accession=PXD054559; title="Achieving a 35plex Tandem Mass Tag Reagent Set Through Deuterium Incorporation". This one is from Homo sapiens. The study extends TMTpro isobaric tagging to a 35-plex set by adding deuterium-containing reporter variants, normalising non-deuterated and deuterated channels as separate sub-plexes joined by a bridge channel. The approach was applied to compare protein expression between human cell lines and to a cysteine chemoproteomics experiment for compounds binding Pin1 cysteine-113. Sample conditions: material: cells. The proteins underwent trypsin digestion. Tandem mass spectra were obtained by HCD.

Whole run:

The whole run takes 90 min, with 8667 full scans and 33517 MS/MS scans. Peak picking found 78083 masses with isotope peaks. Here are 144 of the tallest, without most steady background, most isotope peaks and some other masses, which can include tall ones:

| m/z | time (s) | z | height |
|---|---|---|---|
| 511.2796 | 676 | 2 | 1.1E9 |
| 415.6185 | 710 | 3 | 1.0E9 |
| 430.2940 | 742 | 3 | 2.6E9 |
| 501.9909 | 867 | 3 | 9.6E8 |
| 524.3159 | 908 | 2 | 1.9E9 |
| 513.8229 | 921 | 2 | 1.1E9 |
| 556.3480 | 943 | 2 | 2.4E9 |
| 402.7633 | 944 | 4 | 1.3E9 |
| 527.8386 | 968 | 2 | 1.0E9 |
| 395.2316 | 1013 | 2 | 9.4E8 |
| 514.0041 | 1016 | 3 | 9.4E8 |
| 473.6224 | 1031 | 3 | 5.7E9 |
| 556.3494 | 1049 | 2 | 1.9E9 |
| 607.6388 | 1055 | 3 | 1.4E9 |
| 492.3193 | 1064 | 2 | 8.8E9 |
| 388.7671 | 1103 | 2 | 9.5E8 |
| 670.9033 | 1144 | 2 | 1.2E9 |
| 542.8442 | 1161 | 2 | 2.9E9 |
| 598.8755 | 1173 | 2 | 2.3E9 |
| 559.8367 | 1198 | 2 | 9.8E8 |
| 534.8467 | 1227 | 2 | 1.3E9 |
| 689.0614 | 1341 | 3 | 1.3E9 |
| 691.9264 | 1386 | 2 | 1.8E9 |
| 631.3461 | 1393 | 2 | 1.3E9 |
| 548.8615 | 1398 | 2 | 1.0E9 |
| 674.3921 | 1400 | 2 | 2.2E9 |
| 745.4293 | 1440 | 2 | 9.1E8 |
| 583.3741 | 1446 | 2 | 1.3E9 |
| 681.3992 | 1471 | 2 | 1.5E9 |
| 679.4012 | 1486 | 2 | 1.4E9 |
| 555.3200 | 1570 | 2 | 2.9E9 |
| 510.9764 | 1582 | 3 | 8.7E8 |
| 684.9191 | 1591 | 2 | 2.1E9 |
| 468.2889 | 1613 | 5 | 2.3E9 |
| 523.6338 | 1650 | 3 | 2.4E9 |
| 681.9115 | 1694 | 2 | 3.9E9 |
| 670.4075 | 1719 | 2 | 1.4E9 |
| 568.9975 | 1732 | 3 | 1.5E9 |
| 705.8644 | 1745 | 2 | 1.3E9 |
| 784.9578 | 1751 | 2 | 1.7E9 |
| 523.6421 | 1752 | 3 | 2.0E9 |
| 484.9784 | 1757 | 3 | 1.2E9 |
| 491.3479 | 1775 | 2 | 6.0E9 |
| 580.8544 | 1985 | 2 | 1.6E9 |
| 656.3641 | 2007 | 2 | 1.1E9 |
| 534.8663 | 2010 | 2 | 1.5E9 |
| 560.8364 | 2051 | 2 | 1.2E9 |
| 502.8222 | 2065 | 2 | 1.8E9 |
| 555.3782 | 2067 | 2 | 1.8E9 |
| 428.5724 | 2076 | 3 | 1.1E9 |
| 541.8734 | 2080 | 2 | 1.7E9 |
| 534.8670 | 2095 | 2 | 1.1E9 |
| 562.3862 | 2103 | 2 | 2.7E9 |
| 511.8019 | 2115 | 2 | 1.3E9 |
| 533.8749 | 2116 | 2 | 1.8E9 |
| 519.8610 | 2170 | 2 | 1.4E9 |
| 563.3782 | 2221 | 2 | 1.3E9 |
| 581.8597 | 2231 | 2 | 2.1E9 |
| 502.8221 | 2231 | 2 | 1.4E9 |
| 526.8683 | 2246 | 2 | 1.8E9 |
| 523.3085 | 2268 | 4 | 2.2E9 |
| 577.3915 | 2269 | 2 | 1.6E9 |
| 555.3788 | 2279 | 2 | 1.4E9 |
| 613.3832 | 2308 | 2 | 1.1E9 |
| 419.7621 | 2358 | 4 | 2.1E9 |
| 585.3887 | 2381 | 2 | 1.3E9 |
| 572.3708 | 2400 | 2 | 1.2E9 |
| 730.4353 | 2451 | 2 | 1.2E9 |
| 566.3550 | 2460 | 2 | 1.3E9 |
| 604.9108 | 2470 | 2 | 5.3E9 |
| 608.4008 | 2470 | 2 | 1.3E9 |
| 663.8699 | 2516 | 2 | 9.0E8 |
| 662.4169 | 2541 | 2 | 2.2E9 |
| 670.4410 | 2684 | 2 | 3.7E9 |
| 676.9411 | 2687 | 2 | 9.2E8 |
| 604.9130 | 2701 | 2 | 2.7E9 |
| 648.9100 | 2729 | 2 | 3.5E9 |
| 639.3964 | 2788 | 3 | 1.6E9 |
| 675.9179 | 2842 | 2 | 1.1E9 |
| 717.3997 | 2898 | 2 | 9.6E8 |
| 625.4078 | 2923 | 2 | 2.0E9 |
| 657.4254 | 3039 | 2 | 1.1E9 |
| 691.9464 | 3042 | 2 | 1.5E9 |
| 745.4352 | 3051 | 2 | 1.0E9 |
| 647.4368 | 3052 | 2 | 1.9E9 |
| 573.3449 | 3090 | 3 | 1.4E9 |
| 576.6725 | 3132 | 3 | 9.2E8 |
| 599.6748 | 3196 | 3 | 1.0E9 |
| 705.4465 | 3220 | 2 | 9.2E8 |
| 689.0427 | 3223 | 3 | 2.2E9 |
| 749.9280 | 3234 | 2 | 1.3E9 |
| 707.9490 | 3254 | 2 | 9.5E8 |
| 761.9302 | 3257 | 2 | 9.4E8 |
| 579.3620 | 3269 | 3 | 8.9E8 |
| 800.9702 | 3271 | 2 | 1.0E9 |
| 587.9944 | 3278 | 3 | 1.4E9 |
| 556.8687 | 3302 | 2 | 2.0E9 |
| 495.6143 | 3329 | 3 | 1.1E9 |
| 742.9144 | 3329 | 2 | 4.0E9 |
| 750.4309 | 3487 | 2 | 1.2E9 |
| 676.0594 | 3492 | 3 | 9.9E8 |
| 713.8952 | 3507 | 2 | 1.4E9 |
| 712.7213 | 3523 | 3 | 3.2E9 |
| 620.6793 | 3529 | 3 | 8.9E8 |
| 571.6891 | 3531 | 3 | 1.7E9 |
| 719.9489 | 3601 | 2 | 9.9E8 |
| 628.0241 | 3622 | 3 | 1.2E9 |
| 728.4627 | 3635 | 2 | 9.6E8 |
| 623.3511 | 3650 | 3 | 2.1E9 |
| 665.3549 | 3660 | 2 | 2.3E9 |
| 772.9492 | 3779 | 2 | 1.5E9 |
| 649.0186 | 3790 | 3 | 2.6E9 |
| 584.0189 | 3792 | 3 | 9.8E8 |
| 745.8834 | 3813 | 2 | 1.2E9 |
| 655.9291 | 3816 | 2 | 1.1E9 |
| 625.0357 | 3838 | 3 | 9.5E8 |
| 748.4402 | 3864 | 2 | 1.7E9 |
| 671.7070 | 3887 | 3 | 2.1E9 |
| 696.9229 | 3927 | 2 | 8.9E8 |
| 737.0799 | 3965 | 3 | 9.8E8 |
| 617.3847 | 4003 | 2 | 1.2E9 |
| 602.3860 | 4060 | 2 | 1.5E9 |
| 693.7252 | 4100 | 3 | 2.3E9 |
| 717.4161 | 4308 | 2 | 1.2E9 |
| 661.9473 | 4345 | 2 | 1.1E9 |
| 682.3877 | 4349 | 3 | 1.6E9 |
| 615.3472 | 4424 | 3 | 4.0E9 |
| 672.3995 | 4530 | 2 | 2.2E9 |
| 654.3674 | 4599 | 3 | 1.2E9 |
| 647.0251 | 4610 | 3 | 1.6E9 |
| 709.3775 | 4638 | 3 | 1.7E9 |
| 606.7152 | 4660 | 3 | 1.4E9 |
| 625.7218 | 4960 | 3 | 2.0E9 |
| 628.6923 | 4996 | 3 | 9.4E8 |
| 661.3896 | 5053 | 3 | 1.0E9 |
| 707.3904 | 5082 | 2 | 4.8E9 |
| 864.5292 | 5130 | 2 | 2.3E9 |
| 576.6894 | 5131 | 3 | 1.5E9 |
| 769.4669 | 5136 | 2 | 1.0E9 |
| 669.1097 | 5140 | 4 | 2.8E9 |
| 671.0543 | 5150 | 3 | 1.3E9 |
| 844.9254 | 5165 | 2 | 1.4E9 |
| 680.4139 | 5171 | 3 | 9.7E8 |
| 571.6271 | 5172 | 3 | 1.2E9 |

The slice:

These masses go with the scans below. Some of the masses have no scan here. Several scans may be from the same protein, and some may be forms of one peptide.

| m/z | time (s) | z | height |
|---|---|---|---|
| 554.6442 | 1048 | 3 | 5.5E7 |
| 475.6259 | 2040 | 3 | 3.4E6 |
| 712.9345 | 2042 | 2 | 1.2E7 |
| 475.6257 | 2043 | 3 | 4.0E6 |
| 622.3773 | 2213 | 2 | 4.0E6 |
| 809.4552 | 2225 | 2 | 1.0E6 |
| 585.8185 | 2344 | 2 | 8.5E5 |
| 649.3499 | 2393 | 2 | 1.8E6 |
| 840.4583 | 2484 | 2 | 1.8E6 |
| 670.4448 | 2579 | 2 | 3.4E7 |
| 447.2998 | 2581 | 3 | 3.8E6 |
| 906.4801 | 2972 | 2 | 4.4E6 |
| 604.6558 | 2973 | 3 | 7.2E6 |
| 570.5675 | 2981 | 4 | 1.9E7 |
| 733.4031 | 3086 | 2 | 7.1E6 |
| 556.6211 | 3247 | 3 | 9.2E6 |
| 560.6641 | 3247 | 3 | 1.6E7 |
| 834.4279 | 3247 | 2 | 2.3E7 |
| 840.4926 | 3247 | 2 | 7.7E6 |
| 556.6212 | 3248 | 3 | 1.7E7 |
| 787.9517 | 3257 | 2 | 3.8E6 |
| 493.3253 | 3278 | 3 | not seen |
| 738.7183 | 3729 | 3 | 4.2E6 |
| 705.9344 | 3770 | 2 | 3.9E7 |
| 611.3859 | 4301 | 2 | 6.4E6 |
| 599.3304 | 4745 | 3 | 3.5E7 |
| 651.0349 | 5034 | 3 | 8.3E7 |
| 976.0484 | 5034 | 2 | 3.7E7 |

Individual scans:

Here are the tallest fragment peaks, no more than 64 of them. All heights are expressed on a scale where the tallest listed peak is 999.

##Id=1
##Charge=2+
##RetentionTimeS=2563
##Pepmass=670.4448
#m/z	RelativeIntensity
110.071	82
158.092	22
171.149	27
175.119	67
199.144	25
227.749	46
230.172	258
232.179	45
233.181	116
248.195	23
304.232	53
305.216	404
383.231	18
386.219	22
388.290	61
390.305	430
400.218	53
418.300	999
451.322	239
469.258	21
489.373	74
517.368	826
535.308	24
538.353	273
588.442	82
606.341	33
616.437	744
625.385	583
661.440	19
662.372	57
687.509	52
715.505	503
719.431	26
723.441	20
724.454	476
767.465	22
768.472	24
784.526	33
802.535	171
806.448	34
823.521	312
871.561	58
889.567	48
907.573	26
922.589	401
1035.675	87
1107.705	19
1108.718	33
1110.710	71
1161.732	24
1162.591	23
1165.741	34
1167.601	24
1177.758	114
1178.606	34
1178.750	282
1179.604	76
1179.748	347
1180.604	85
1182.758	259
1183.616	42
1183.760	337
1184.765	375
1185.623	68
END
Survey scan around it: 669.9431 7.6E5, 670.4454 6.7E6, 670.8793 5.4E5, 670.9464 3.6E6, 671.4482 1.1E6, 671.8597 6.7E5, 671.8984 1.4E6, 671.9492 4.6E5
Sequence: (tmtpro)-IVVVSSK(tmtpro)
Certainty: secure
Protein: Retinol dehydrogenase 14 (RDH14, Q9HBH5)
Annotated peaks:
int. VV-CO 171.149
int. VV 199.144
tag ion 305.216
a1 390.305
b1 418.300
y1 451.322
a2 489.373
b2 517.368
y2 538.353
a3 588.442
b3 616.437
y3 625.385
parent-H2O++ 661.440
a4 687.509
b4 715.505
y4 724.454
b5-H2O 784.526
b5 802.535
y5 823.521
b6-H2O 871.561
b6 889.567
y6 922.589

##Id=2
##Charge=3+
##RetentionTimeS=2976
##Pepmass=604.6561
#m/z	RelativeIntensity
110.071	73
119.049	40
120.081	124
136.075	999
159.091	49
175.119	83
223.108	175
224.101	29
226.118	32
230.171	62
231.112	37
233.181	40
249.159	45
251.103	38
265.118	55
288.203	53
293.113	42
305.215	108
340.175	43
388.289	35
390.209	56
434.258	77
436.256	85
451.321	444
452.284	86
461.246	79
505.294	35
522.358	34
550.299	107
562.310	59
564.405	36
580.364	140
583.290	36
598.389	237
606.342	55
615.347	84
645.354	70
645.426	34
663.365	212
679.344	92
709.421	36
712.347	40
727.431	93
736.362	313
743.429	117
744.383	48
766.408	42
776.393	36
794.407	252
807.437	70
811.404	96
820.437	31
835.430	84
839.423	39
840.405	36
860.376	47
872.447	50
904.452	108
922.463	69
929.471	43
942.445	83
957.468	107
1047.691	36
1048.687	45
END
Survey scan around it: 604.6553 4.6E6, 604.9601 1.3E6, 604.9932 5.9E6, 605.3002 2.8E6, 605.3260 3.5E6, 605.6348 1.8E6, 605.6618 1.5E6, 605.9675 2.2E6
Sequence: (tmtpro)-MNEGVSYEFK(tmtpro)
Certainty: secure
Protein: Signal-induced proliferation-associated 1-like protein 1 (SIPA1L1, O43166)
Annotated peaks:
imm(F) 120.081
imm(Y) 136.075
int. SY-CO 223.108
int. SY 251.103
int. YE-CO 265.118
int. YE 293.113
tag ion 305.215
b1 436.256
y1 451.321
b2 550.299
y2 598.389
b3 679.344
y3-H2O 709.421
y3 727.431
b4 736.362
a5 807.437
b5 835.430
b6-H2O 904.452
b6 922.463
Looks chimeric with: (tmtpro)-AGETMYLYEK(tmtpro), 3+, precursor 604.99. Ions: y2 580.364, b4 663.365, y3 743.429, b5 794.407, b6 957.468

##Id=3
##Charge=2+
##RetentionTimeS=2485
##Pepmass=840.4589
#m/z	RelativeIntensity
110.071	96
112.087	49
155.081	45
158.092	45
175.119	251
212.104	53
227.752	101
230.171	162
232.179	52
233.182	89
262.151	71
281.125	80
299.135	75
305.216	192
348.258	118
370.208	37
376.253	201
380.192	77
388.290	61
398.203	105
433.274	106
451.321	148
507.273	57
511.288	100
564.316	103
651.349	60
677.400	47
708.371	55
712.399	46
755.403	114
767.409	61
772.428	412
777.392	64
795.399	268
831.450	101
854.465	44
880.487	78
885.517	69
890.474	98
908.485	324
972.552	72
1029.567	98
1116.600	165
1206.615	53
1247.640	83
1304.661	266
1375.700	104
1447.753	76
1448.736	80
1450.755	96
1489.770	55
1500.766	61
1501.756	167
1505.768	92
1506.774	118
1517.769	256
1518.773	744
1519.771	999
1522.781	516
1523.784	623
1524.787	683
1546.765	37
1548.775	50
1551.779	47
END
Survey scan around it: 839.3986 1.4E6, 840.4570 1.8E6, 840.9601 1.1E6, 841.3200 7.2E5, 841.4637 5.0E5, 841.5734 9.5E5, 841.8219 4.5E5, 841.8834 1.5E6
Sequence: (tmtpro)-AGMSGSLPGGSVISR
Certainty: secure
Protein: Diacylglycerol kinase delta (DGKD, Q16760)
Annotated peaks:
imm(R-NH3) 112.087
y1-NH3 158.092
y1 175.119
int. PGG 212.104
y2 262.151
int. PGGS 299.135
tag ion 305.216
a1 348.258
b1 376.253
int. PGGSV 398.203
b2 433.274
int. PGGSVI 511.288
b3 564.316
b4 651.349
b5 708.371
y8-NH3 755.403
a6 767.409
y8 772.428
b6-H2O 777.392
b6 795.399
parent-H2O++ 831.450
a7 880.487
y9 885.517
b7-H2O 890.474
b7 908.485
y10 972.552
y11 1029.567
y12 1116.600
b11 1206.615
y13 1247.640
y14 1304.661

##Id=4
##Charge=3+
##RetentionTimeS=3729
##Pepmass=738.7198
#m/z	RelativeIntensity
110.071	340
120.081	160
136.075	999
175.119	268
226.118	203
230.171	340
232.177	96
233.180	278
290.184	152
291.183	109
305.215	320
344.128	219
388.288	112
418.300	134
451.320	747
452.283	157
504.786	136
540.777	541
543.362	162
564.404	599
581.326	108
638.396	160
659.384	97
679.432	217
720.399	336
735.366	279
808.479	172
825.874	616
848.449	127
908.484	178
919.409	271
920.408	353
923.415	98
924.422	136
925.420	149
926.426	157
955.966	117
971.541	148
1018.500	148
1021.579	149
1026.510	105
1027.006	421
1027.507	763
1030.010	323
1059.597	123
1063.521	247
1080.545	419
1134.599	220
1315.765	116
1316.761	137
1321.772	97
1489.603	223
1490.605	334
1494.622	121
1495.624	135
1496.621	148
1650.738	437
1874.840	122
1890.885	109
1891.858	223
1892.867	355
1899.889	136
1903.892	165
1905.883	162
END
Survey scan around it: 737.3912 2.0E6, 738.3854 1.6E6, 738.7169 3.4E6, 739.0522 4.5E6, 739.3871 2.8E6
Sequence: (tmtpro)-FERPMDYYEDLK(tmtpro)
Certainty: secure
Protein: Nectin-3 (NECTIN3, Q9NQS3)
Annotated peaks:
imm(F) 120.081
imm(Y) 136.075
tag ion 305.215
int. PMD 344.128
y1 451.320
b1 452.283
b6++ 540.777
y2 564.404
b2 581.326
y3 679.432
b3-NH3 720.399
y4 808.479
b10++ 825.874
y5 971.541
b6-NH3 1063.521
b6 1080.545
y6 1134.599
b10 1650.738

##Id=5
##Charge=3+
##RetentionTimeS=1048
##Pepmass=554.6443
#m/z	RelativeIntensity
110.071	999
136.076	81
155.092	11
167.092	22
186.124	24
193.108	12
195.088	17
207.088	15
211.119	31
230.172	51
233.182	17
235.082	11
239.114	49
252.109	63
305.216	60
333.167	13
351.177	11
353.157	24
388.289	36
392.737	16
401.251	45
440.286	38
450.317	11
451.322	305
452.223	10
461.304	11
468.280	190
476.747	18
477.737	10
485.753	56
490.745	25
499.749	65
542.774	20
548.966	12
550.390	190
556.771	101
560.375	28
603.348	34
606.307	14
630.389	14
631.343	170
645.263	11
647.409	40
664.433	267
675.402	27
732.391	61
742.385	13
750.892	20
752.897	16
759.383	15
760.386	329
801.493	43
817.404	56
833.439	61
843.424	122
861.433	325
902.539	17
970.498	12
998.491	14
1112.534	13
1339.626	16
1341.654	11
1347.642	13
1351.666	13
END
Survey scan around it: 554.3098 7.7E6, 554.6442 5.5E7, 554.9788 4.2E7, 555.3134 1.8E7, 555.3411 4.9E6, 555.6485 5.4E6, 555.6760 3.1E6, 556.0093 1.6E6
Sequence: (tmtpro)-YYETHNVK(tmtpro)
Certainty: secure
Protein: Nucleolar GTP-binding protein 2 (GNL2, Q13823)
Annotated peaks:
imm(H) 110.071
imm(Y) 136.076
int. TH-CO 211.119
int. TH 239.114
int. HN 252.109
tag ion 305.216
int. HNV 351.177
int. THN 353.157
y4-NH3++ 392.737
y4++ 401.251
a1 440.286
y1 451.322
int. THNV 452.223
b1 468.280
b5-H2O++ 490.745
b5++ 499.749
parent-NH3+++ 548.966
y2 550.390
b6++ 556.771
a2 603.348
b7++ 606.307
b2 631.343
y3-NH3 647.409
y3 664.433
a3 732.391
b3 760.386
y4 801.493
a4 833.439
b4-H2O 843.424
b4 861.433
y5 902.539
a5 970.498
b5 998.491
b6 1112.534

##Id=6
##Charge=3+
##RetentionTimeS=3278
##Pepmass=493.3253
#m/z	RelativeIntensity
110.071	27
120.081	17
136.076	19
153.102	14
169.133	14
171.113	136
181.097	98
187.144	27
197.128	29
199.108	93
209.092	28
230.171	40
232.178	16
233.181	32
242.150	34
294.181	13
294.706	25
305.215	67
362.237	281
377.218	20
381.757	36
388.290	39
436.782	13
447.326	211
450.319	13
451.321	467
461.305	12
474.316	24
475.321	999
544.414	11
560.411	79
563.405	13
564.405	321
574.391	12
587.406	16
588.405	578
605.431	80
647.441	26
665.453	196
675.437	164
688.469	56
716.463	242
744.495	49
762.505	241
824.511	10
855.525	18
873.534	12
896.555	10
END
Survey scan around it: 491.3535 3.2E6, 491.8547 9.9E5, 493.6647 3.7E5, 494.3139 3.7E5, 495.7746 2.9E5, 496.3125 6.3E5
Sequence: (tmtpro)-GILQPTLK(tmtpro)
Certainty: secure
Protein: Phosphatidate cytidylyltransferase 1 (CDS1, Q92903)
Annotated peaks:
int. PT-CO 171.113
int. PT-H2O 181.097
int. PT 199.108
int. LQ 242.150
tag ion 305.215
b1 362.237
y4++ 381.757
y5-H2O++ 436.782
a2 447.326
y1 451.321
b2 475.321
a3 560.411
y2 564.405
b3 588.405
y3-H2O 647.441
y3 665.453
a4 688.469
b4 716.463
y4-H2O 744.495
y4 762.505
y5-NH3 873.534
b6-H2O 896.555

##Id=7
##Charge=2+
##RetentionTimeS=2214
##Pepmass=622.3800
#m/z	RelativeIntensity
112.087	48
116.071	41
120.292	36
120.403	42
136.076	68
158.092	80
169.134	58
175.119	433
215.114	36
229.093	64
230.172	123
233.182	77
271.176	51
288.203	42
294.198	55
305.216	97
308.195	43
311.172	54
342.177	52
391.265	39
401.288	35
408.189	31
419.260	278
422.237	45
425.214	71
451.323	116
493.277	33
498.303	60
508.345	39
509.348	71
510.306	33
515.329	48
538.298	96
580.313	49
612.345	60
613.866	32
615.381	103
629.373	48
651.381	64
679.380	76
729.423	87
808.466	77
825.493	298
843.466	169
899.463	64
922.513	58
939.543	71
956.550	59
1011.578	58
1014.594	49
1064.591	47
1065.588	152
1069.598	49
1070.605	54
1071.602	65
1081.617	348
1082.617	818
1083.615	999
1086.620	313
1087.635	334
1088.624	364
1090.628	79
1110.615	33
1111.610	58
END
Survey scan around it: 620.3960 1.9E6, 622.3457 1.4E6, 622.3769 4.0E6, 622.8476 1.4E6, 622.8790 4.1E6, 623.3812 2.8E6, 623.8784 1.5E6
Sequence: (tmtpro)-NPVNNLIR
Certainty: probable
Protein: Nectin-3 (NECTIN3, Q9NQS3)
Annotated peaks:
imm(R-NH3) 112.087
y1-NH3 158.092
y1 175.119
y2-NH3 271.176
y2 288.203
tag ion 305.216
int. PVN 311.172
int. NNL 342.177
a1 391.265
y3 401.288
b1 419.260
int. PVNN 425.214
b2-H2O 498.303
y4 515.329
int. PVNNL 538.298
y5-NH3 612.345
parent-NH3++ 613.866
b3 615.381
y5 629.373
int. PVNNLI 651.381
b4 729.423
y7-NH3 808.466
y7 825.493
b5 843.466
b6 956.550

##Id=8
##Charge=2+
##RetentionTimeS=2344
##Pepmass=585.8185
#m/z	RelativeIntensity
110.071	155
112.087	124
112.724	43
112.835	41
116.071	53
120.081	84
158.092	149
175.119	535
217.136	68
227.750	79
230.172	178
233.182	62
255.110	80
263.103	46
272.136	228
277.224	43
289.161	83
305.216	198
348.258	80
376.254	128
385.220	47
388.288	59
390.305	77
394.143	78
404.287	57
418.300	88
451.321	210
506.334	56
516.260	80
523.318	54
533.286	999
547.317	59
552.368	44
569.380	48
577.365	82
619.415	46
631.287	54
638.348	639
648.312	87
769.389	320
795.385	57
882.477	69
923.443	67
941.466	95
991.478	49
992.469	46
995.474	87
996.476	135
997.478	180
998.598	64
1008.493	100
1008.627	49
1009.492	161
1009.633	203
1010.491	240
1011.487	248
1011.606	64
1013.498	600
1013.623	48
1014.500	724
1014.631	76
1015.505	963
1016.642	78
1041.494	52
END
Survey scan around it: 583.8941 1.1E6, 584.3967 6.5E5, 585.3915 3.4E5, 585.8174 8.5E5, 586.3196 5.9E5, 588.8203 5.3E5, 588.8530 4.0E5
Sequence: (tmtpro)-AFDMINR
Certainty: secure
Protein: Probable serine carboxypeptidase CPVL (CPVL, Q9H3G5)
Annotated peaks:
imm(R-NH3) 112.087
imm(F) 120.081
y1-NH3 158.092
y1 175.119
y2-NH3 272.136
y2 289.161
tag ion 305.216
a1 348.258
b1 376.254
y3-NH3 385.220
int. FDM 394.143
y4-NH3 516.260
b2 523.318
y4 533.286
y5-NH3 631.287
b3 638.348
y5 648.312
b4 769.389
y6 795.385
b5 882.477

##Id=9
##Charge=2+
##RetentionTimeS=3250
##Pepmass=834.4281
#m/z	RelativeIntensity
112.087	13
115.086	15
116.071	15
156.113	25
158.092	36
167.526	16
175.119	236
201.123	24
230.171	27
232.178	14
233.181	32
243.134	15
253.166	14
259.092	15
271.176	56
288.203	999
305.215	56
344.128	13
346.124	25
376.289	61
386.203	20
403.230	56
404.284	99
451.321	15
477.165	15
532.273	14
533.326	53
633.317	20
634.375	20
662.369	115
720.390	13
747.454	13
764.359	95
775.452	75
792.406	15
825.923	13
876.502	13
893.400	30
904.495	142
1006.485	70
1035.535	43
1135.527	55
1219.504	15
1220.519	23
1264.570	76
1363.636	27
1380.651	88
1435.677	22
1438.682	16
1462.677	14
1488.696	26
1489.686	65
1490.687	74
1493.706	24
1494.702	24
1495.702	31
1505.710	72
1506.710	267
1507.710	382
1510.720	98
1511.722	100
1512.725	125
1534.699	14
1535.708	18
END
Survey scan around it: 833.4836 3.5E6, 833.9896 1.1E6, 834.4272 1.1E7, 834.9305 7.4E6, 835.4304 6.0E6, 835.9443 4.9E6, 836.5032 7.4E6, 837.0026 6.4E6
Sequence: (tmtpro)-VEELEMTEDIR
Certainty: secure
Protein: Golgi apparatus protein 1 (GLG1, Q92896)
Annotated peaks:
imm(R-NH3) 112.087
y1-NH3 158.092
y1 175.119
int. EL 243.134
int. EE 259.092
y2-NH3 271.176
y2 288.203
tag ion 305.215
int. TED 346.124
a1 376.289
y3-NH3 386.203
y3 403.230
b1 404.284
int. MTED 477.165
y4 532.273
b2 533.326
y5 633.317
a3 634.375
b3 662.369
a4 747.454
y6 764.359
b4 775.452
a5 876.502
y7 893.400
b5 904.495
y8 1006.485
b6 1035.535
y9 1135.527
y10 1264.570
b9 1380.651

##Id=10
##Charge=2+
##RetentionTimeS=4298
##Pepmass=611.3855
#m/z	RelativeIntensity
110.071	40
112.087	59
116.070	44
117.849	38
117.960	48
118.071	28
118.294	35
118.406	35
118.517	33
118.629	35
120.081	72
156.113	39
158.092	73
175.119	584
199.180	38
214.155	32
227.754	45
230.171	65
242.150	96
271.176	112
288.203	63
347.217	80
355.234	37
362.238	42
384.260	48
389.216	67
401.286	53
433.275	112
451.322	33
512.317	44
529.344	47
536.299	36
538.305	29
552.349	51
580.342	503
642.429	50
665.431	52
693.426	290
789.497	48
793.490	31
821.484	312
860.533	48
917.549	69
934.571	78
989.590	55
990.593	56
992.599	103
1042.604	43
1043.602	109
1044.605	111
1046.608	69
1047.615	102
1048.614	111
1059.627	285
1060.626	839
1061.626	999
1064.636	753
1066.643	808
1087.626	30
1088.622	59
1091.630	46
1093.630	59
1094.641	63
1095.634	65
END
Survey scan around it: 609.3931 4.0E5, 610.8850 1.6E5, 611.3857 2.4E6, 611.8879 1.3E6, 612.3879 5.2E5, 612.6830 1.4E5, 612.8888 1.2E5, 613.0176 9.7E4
Sequence: (tmtpro)-GAFIQLLR
Certainty: secure
Protein: Nucleolar GTP-binding protein 2 (GNL2, Q13823)
Annotated peaks:
imm(R-NH3) 112.087
imm(F) 120.081
y1-NH3 158.092
y1 175.119
y2-NH3 271.176
y2 288.203
int. IQL 355.234
b1 362.238
y3-NH3 384.260
int. FIQ 389.216
y3 401.286
b2 433.275
y4-NH3 512.317
y4 529.344
a3 552.349
b3 580.342
y5 642.429
a4 665.431
b4 693.426
y6 789.497
a5 793.490
b5 821.484
y7 860.533
b6-NH3 917.549
b6 934.571

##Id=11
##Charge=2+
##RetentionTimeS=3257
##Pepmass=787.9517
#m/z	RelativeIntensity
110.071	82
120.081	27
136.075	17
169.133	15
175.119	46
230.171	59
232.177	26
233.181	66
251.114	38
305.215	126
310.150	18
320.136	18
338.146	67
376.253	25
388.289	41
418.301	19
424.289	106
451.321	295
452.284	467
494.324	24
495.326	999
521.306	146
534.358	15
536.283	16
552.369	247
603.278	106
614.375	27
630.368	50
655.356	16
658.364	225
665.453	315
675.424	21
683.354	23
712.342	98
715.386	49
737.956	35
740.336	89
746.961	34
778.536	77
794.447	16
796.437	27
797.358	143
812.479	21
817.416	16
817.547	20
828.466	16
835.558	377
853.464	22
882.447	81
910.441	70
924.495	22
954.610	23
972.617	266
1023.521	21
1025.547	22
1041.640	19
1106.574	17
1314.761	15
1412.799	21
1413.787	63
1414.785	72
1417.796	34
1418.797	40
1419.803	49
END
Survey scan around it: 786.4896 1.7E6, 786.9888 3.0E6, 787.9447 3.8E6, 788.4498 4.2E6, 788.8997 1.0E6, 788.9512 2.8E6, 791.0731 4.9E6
Sequence: (tmtpro)-FC(triox)HGILTK(tmtpro)
Certainty: probable
Protein: Golgi apparatus protein 1 (GLG1, Q92896)
Annotated peaks:
imm(H) 110.071
imm(F) 120.081
tag ion 305.215
a1 424.289
y1 451.321
b1 452.284
y2-H2O 534.358
y2 552.369
b2 603.278
y3 665.453
a3 712.342
b3 740.336
y4 778.536
b4 797.358
y5-H2O 817.547
y5 835.558
a5 882.447
b5 910.441
y6-H2O 954.610
y6 972.617
b6 1023.521

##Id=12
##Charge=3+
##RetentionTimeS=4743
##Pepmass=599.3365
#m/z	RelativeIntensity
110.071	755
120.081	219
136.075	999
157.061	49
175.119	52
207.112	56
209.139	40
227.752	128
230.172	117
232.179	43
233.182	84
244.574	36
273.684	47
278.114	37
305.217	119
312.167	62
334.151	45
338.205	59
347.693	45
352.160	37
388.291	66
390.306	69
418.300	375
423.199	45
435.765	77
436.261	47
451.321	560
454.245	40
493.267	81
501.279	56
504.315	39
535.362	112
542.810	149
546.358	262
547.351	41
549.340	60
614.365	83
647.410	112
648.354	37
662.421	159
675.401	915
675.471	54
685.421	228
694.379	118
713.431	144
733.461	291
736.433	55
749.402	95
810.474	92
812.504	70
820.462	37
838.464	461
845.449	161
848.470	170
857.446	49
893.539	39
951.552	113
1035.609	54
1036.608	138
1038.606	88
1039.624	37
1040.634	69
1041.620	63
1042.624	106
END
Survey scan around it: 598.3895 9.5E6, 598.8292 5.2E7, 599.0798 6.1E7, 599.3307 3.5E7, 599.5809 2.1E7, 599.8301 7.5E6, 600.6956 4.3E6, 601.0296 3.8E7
Sequence: (tmtpro)-LQEYLC(cam)SFK(tmtpro)
Certainty: secure
Protein: La-related protein 1B (LARP1B, Q659C4)
Annotated peaks:
imm(F) 120.081
imm(Y) 136.075
tag ion 305.217
a1 390.306
b1 418.300
y1 451.321
b2 546.358
a3 647.410
b3 675.401
y3 685.421
a4 810.474
b4 838.464
y4 845.449
b5 951.552

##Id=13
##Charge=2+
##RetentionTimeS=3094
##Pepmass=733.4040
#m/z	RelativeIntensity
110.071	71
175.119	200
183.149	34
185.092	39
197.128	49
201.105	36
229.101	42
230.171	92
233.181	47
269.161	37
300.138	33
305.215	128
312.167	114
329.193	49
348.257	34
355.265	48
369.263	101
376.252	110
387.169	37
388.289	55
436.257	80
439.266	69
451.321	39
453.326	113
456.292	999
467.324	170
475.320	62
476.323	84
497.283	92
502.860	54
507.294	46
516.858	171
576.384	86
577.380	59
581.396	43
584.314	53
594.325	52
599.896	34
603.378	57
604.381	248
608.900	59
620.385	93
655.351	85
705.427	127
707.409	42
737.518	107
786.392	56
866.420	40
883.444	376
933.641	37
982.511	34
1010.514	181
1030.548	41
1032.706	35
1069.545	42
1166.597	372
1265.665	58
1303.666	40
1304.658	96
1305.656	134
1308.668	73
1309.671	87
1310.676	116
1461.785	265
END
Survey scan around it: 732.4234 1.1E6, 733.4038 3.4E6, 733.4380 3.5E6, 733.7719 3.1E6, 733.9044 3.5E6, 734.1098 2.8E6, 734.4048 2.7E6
Sequence: (tmtpro)-MASLTSDPLAR
Certainty: secure
Protein: Arginine-glutamic acid dipeptide repeats protein (RERE, Q9P2R6)
Annotated peaks:
y1 175.119
tag ion 305.215
b1 436.257
y4-NH3 439.266
y4 456.292
b2 507.294
b3 594.325
b4 707.409
b7 1010.514
y10 1030.548

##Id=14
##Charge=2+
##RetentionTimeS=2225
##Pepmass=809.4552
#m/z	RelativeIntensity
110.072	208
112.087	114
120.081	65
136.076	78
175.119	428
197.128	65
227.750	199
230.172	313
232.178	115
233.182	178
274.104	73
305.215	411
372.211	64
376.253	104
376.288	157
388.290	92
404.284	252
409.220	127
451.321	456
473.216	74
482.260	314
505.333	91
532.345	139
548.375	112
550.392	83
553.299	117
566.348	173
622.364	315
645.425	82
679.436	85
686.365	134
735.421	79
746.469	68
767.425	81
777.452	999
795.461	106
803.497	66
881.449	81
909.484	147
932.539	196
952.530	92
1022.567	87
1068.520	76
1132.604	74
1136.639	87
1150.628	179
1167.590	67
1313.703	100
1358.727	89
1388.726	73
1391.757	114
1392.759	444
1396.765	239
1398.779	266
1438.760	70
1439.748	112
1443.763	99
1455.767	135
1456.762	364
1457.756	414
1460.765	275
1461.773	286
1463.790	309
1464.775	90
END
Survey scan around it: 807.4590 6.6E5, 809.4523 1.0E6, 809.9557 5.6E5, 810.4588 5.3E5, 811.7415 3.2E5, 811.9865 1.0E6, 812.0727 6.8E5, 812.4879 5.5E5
Sequence: (tmtpro)-VQLTGEPVPM(ox)AR
Certainty: secure
Protein: Poliovirus receptor (PVR, P15151)
Annotated peaks:
imm(R-NH3) 112.087
y1 175.119
tag ion 305.215
a1 376.288
b1 404.284
y4-NH3 473.216
b2 532.345
y6-CH4SO 622.364
b3 645.425
y6 686.365
b4 746.469
parent-CH4SO++ 777.452
b5 803.497
y9-CH4SO 909.484
b6 932.539
y10-CH4SO 1022.567
y11-CH4SO 1150.628
b11 1443.763

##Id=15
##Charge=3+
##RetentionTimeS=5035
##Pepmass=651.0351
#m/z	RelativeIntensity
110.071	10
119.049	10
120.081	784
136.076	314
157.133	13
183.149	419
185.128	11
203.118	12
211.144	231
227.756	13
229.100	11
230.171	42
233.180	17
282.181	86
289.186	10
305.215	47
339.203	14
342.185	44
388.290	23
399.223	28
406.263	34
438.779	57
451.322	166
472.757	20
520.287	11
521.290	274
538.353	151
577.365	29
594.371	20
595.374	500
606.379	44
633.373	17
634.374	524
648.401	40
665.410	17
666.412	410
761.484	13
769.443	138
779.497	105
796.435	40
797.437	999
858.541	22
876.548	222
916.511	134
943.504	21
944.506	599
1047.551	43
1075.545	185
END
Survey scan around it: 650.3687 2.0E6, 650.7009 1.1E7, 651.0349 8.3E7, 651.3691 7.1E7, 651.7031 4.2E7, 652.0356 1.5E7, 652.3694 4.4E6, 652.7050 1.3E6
Sequence: (tmtpro)-TDLYFMPLAGSK(tmtpro)
Certainty: secure
Protein: Arginine-glutamic acid dipeptide repeats protein (RERE, Q9P2R6)
Annotated peaks:
imm(F) 120.081
imm(Y) 136.076
int. LA-CO 157.133
int. PL-CO 183.149
int. LA 185.128
int. PL 211.144
int. MP 229.100
int. PLA 282.181
y3-H2O++ 289.186
tag ion 305.215
int. PLAG 339.203
int. MPL 342.185
b1 406.263
y6++ 438.779
y1 451.322
b2 521.290
y2 538.353
y3-H2O 577.365
y3 595.374
a3 606.379
b3 634.374
y4-H2O 648.401
y4 666.412
y5-H2O 761.484
a4 769.443
y5 779.497
b4 797.437
y6-H2O 858.541
y6 876.548
a5 916.511
b5 944.506
a6 1047.551
b6 1075.545

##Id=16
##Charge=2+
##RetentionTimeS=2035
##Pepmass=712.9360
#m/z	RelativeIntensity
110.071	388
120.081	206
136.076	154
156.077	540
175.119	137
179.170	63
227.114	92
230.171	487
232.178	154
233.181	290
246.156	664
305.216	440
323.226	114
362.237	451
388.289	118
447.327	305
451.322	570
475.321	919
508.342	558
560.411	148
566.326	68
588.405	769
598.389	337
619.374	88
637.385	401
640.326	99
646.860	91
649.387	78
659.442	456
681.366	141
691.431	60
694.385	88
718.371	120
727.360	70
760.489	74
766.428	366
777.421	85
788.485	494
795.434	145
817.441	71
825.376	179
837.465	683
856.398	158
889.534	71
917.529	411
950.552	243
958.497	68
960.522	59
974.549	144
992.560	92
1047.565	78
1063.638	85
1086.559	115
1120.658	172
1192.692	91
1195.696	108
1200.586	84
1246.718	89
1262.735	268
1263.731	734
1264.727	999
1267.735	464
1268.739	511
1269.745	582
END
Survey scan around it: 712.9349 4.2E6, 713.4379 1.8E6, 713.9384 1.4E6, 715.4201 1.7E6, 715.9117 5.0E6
Sequence: (tmtpro)-GLIAEEGK(tmtpro)
Certainty: secure
Protein: TBC1 domain family member 8B (TBC1D8B, Q0IIM8)
Annotated peaks:
tag ion 305.216
b1 362.237
a2 447.327
y1 451.322
b2 475.321
y2 508.342
a3 560.411
b3 588.405
y3-H2O 619.374
y3 637.385
b4 659.442
a5 760.489
y4 766.428
b5 788.485
y5 837.465
a6 889.534
b6 917.529
y6 950.552
b7 974.549
y7 1063.638

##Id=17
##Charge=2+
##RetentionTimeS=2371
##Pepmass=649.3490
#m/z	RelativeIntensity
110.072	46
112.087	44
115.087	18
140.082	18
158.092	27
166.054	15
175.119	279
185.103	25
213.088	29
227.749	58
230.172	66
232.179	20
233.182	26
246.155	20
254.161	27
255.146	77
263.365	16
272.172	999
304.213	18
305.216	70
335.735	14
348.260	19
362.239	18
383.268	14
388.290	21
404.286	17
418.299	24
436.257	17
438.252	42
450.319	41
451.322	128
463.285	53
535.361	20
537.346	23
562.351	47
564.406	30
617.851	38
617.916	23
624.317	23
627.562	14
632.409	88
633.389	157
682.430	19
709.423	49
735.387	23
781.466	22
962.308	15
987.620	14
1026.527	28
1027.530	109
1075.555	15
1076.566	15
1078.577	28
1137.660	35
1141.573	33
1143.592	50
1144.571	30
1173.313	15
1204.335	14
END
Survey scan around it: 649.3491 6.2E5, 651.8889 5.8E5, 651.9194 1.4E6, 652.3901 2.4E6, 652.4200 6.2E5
Sequence: (tmtpro)-GTVFAMDPR
Certainty: secure
Protein: Transcriptional activator GLI3 (GLI3, P10071)
Annotated peaks:
imm(R-NH3) 112.087
y1-NH3 158.092
y1 175.119
int. DP 213.088
y2-H2O 254.161
y2-NH3 255.146
y2 272.172
tag ion 305.216
b1 362.239
b2 463.285
b3 562.351
b4 709.423
b7 1026.527

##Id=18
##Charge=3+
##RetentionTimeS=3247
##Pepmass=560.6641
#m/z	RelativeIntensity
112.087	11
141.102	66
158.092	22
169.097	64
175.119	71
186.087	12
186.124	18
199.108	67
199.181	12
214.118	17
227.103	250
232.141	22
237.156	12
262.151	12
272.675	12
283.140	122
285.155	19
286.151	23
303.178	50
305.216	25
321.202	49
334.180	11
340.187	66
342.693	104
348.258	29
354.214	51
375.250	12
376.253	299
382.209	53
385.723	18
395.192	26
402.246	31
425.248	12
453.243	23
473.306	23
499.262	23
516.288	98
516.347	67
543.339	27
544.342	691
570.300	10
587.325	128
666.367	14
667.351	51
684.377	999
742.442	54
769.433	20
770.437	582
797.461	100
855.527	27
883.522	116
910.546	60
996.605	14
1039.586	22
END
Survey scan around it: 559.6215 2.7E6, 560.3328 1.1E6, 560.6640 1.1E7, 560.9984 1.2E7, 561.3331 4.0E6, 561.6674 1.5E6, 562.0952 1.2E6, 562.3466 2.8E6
Sequence: (tmtpro)-APAPELLPANVAGR
Certainty: secure
Protein: tRNA-splicing endonuclease subunit Sen54 (TSEN54, Q7Z6J9)
Annotated peaks:
imm(R-NH3) 112.087
int. PA-CO 141.102
y1-NH3 158.092
int. PA 169.097
y1 175.119
int. AN 186.087
int. NV-CO 186.124
int. PE-CO 199.108
int. NV 214.118
int. PE 227.103
y2 232.141
int. PAN 283.140
int. ANV 285.155
y3-NH3 286.151
y3 303.178
tag ion 305.216
y7-NH3++ 334.180
int. PEL 340.187
y7++ 342.693
a1 348.258
b1 376.253
int. PANV 382.209
int. PAPE 395.192
y4 402.246
int. PANVA 453.243
b2 473.306
y5-NH3 499.262
y5 516.288
a3 516.347
b3 544.342
y6-NH3 570.300
y6 587.325
y7-NH3 667.351
y7 684.377
a5 742.442
b5 770.437
y8 797.461
a6 855.527
b6 883.522
y9 910.546
b7 996.605
y10 1039.586

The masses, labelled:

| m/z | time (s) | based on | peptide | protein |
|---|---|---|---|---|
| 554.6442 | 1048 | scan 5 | (tmtpro)-YYETHNVK(tmtpro) | GNL2 |
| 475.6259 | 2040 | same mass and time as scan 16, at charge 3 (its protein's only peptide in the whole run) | (tmtpro)-GLIAEEGK(tmtpro) | TBC1D8B (rests on one peptide) |
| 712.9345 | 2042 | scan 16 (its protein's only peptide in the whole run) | (tmtpro)-GLIAEEGK(tmtpro) | TBC1D8B (rests on one peptide) |
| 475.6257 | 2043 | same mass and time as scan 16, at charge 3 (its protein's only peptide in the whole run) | (tmtpro)-GLIAEEGK(tmtpro) | TBC1D8B (rests on one peptide) |
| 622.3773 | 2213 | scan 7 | (tmtpro)-NPVNNLIR | NECTIN3 |
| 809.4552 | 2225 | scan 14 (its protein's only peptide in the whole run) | (tmtpro)-VQLTGEPVPM(ox)AR | PVR (rests on one peptide) |
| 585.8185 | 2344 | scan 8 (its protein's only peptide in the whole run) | (tmtpro)-AFDMINR | CPVL (rests on one peptide) |
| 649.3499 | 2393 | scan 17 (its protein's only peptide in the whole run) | (tmtpro)-GTVFAMDPR | GLI3 (rests on one peptide) |
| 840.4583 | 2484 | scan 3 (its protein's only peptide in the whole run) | (tmtpro)-AGMSGSLPGGSVISR | DGKD (rests on one peptide) |
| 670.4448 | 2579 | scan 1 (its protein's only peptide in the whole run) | (tmtpro)-IVVVSSK(tmtpro) | RDH14 (rests on one peptide) |
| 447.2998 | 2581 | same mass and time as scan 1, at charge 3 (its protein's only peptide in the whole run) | (tmtpro)-IVVVSSK(tmtpro) | RDH14 (rests on one peptide) |
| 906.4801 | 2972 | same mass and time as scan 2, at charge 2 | (tmtpro)-MNEGVSYEFK(tmtpro) | SIPA1L1 |
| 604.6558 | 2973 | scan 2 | (tmtpro)-MNEGVSYEFK(tmtpro) | SIPA1L1 |
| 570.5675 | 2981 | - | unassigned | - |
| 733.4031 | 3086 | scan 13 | (tmtpro)-MASLTSDPLAR | RERE |
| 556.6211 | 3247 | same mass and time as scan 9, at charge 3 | (tmtpro)-VEELEMTEDIR | GLG1 |
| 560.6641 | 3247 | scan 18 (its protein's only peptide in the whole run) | (tmtpro)-APAPELLPANVAGR | TSEN54 (rests on one peptide) |
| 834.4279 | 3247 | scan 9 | (tmtpro)-VEELEMTEDIR | GLG1 |
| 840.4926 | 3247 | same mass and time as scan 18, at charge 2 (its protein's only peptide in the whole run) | (tmtpro)-APAPELLPANVAGR | TSEN54 (rests on one peptide) |
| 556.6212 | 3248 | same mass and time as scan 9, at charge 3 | (tmtpro)-VEELEMTEDIR | GLG1 |
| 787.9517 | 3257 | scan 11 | (tmtpro)-FC(triox)HGILTK(tmtpro) | GLG1 |
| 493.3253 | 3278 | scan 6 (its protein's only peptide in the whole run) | (tmtpro)-GILQPTLK(tmtpro) | CDS1 (rests on one peptide) |
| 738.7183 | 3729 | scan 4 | (tmtpro)-FERPMDYYEDLK(tmtpro) | NECTIN3 |
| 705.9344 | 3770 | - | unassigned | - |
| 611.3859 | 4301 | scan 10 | (tmtpro)-GAFIQLLR | GNL2 |
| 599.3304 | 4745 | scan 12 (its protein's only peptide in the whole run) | (tmtpro)-LQEYLC(cam)SFK(tmtpro) | LARP1B (rests on one peptide) |
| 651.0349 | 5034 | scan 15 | (tmtpro)-TDLYFMPLAGSK(tmtpro) | RERE |
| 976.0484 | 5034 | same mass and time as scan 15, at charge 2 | (tmtpro)-TDLYFMPLAGSK(tmtpro) | RERE |

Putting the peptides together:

- Scans 4 and 7: 2 peptides of Nectin-3 (NECTIN3, Q9NQS3). These scans cover residues 476-483 and 504-515 of its 549 residues.
- Scans 5 and 10: 2 peptides of Nucleolar GTP-binding protein 2 (GNL2, Q13823). These scans cover residues 292-299 and 698-705 of its 731 residues.
- Scans 9 and 11: 2 peptides of Golgi apparatus protein 1 (GLG1, Q92896). These scans cover residues 807-817 and 949-956 of its 1179 residues.
- Scans 13 and 15: 2 peptides of Arginine-glutamic acid dipeptide repeats protein (RERE, Q9P2R6). These scans cover residues 1147-1158 and 1406-1416 of its 1566 residues.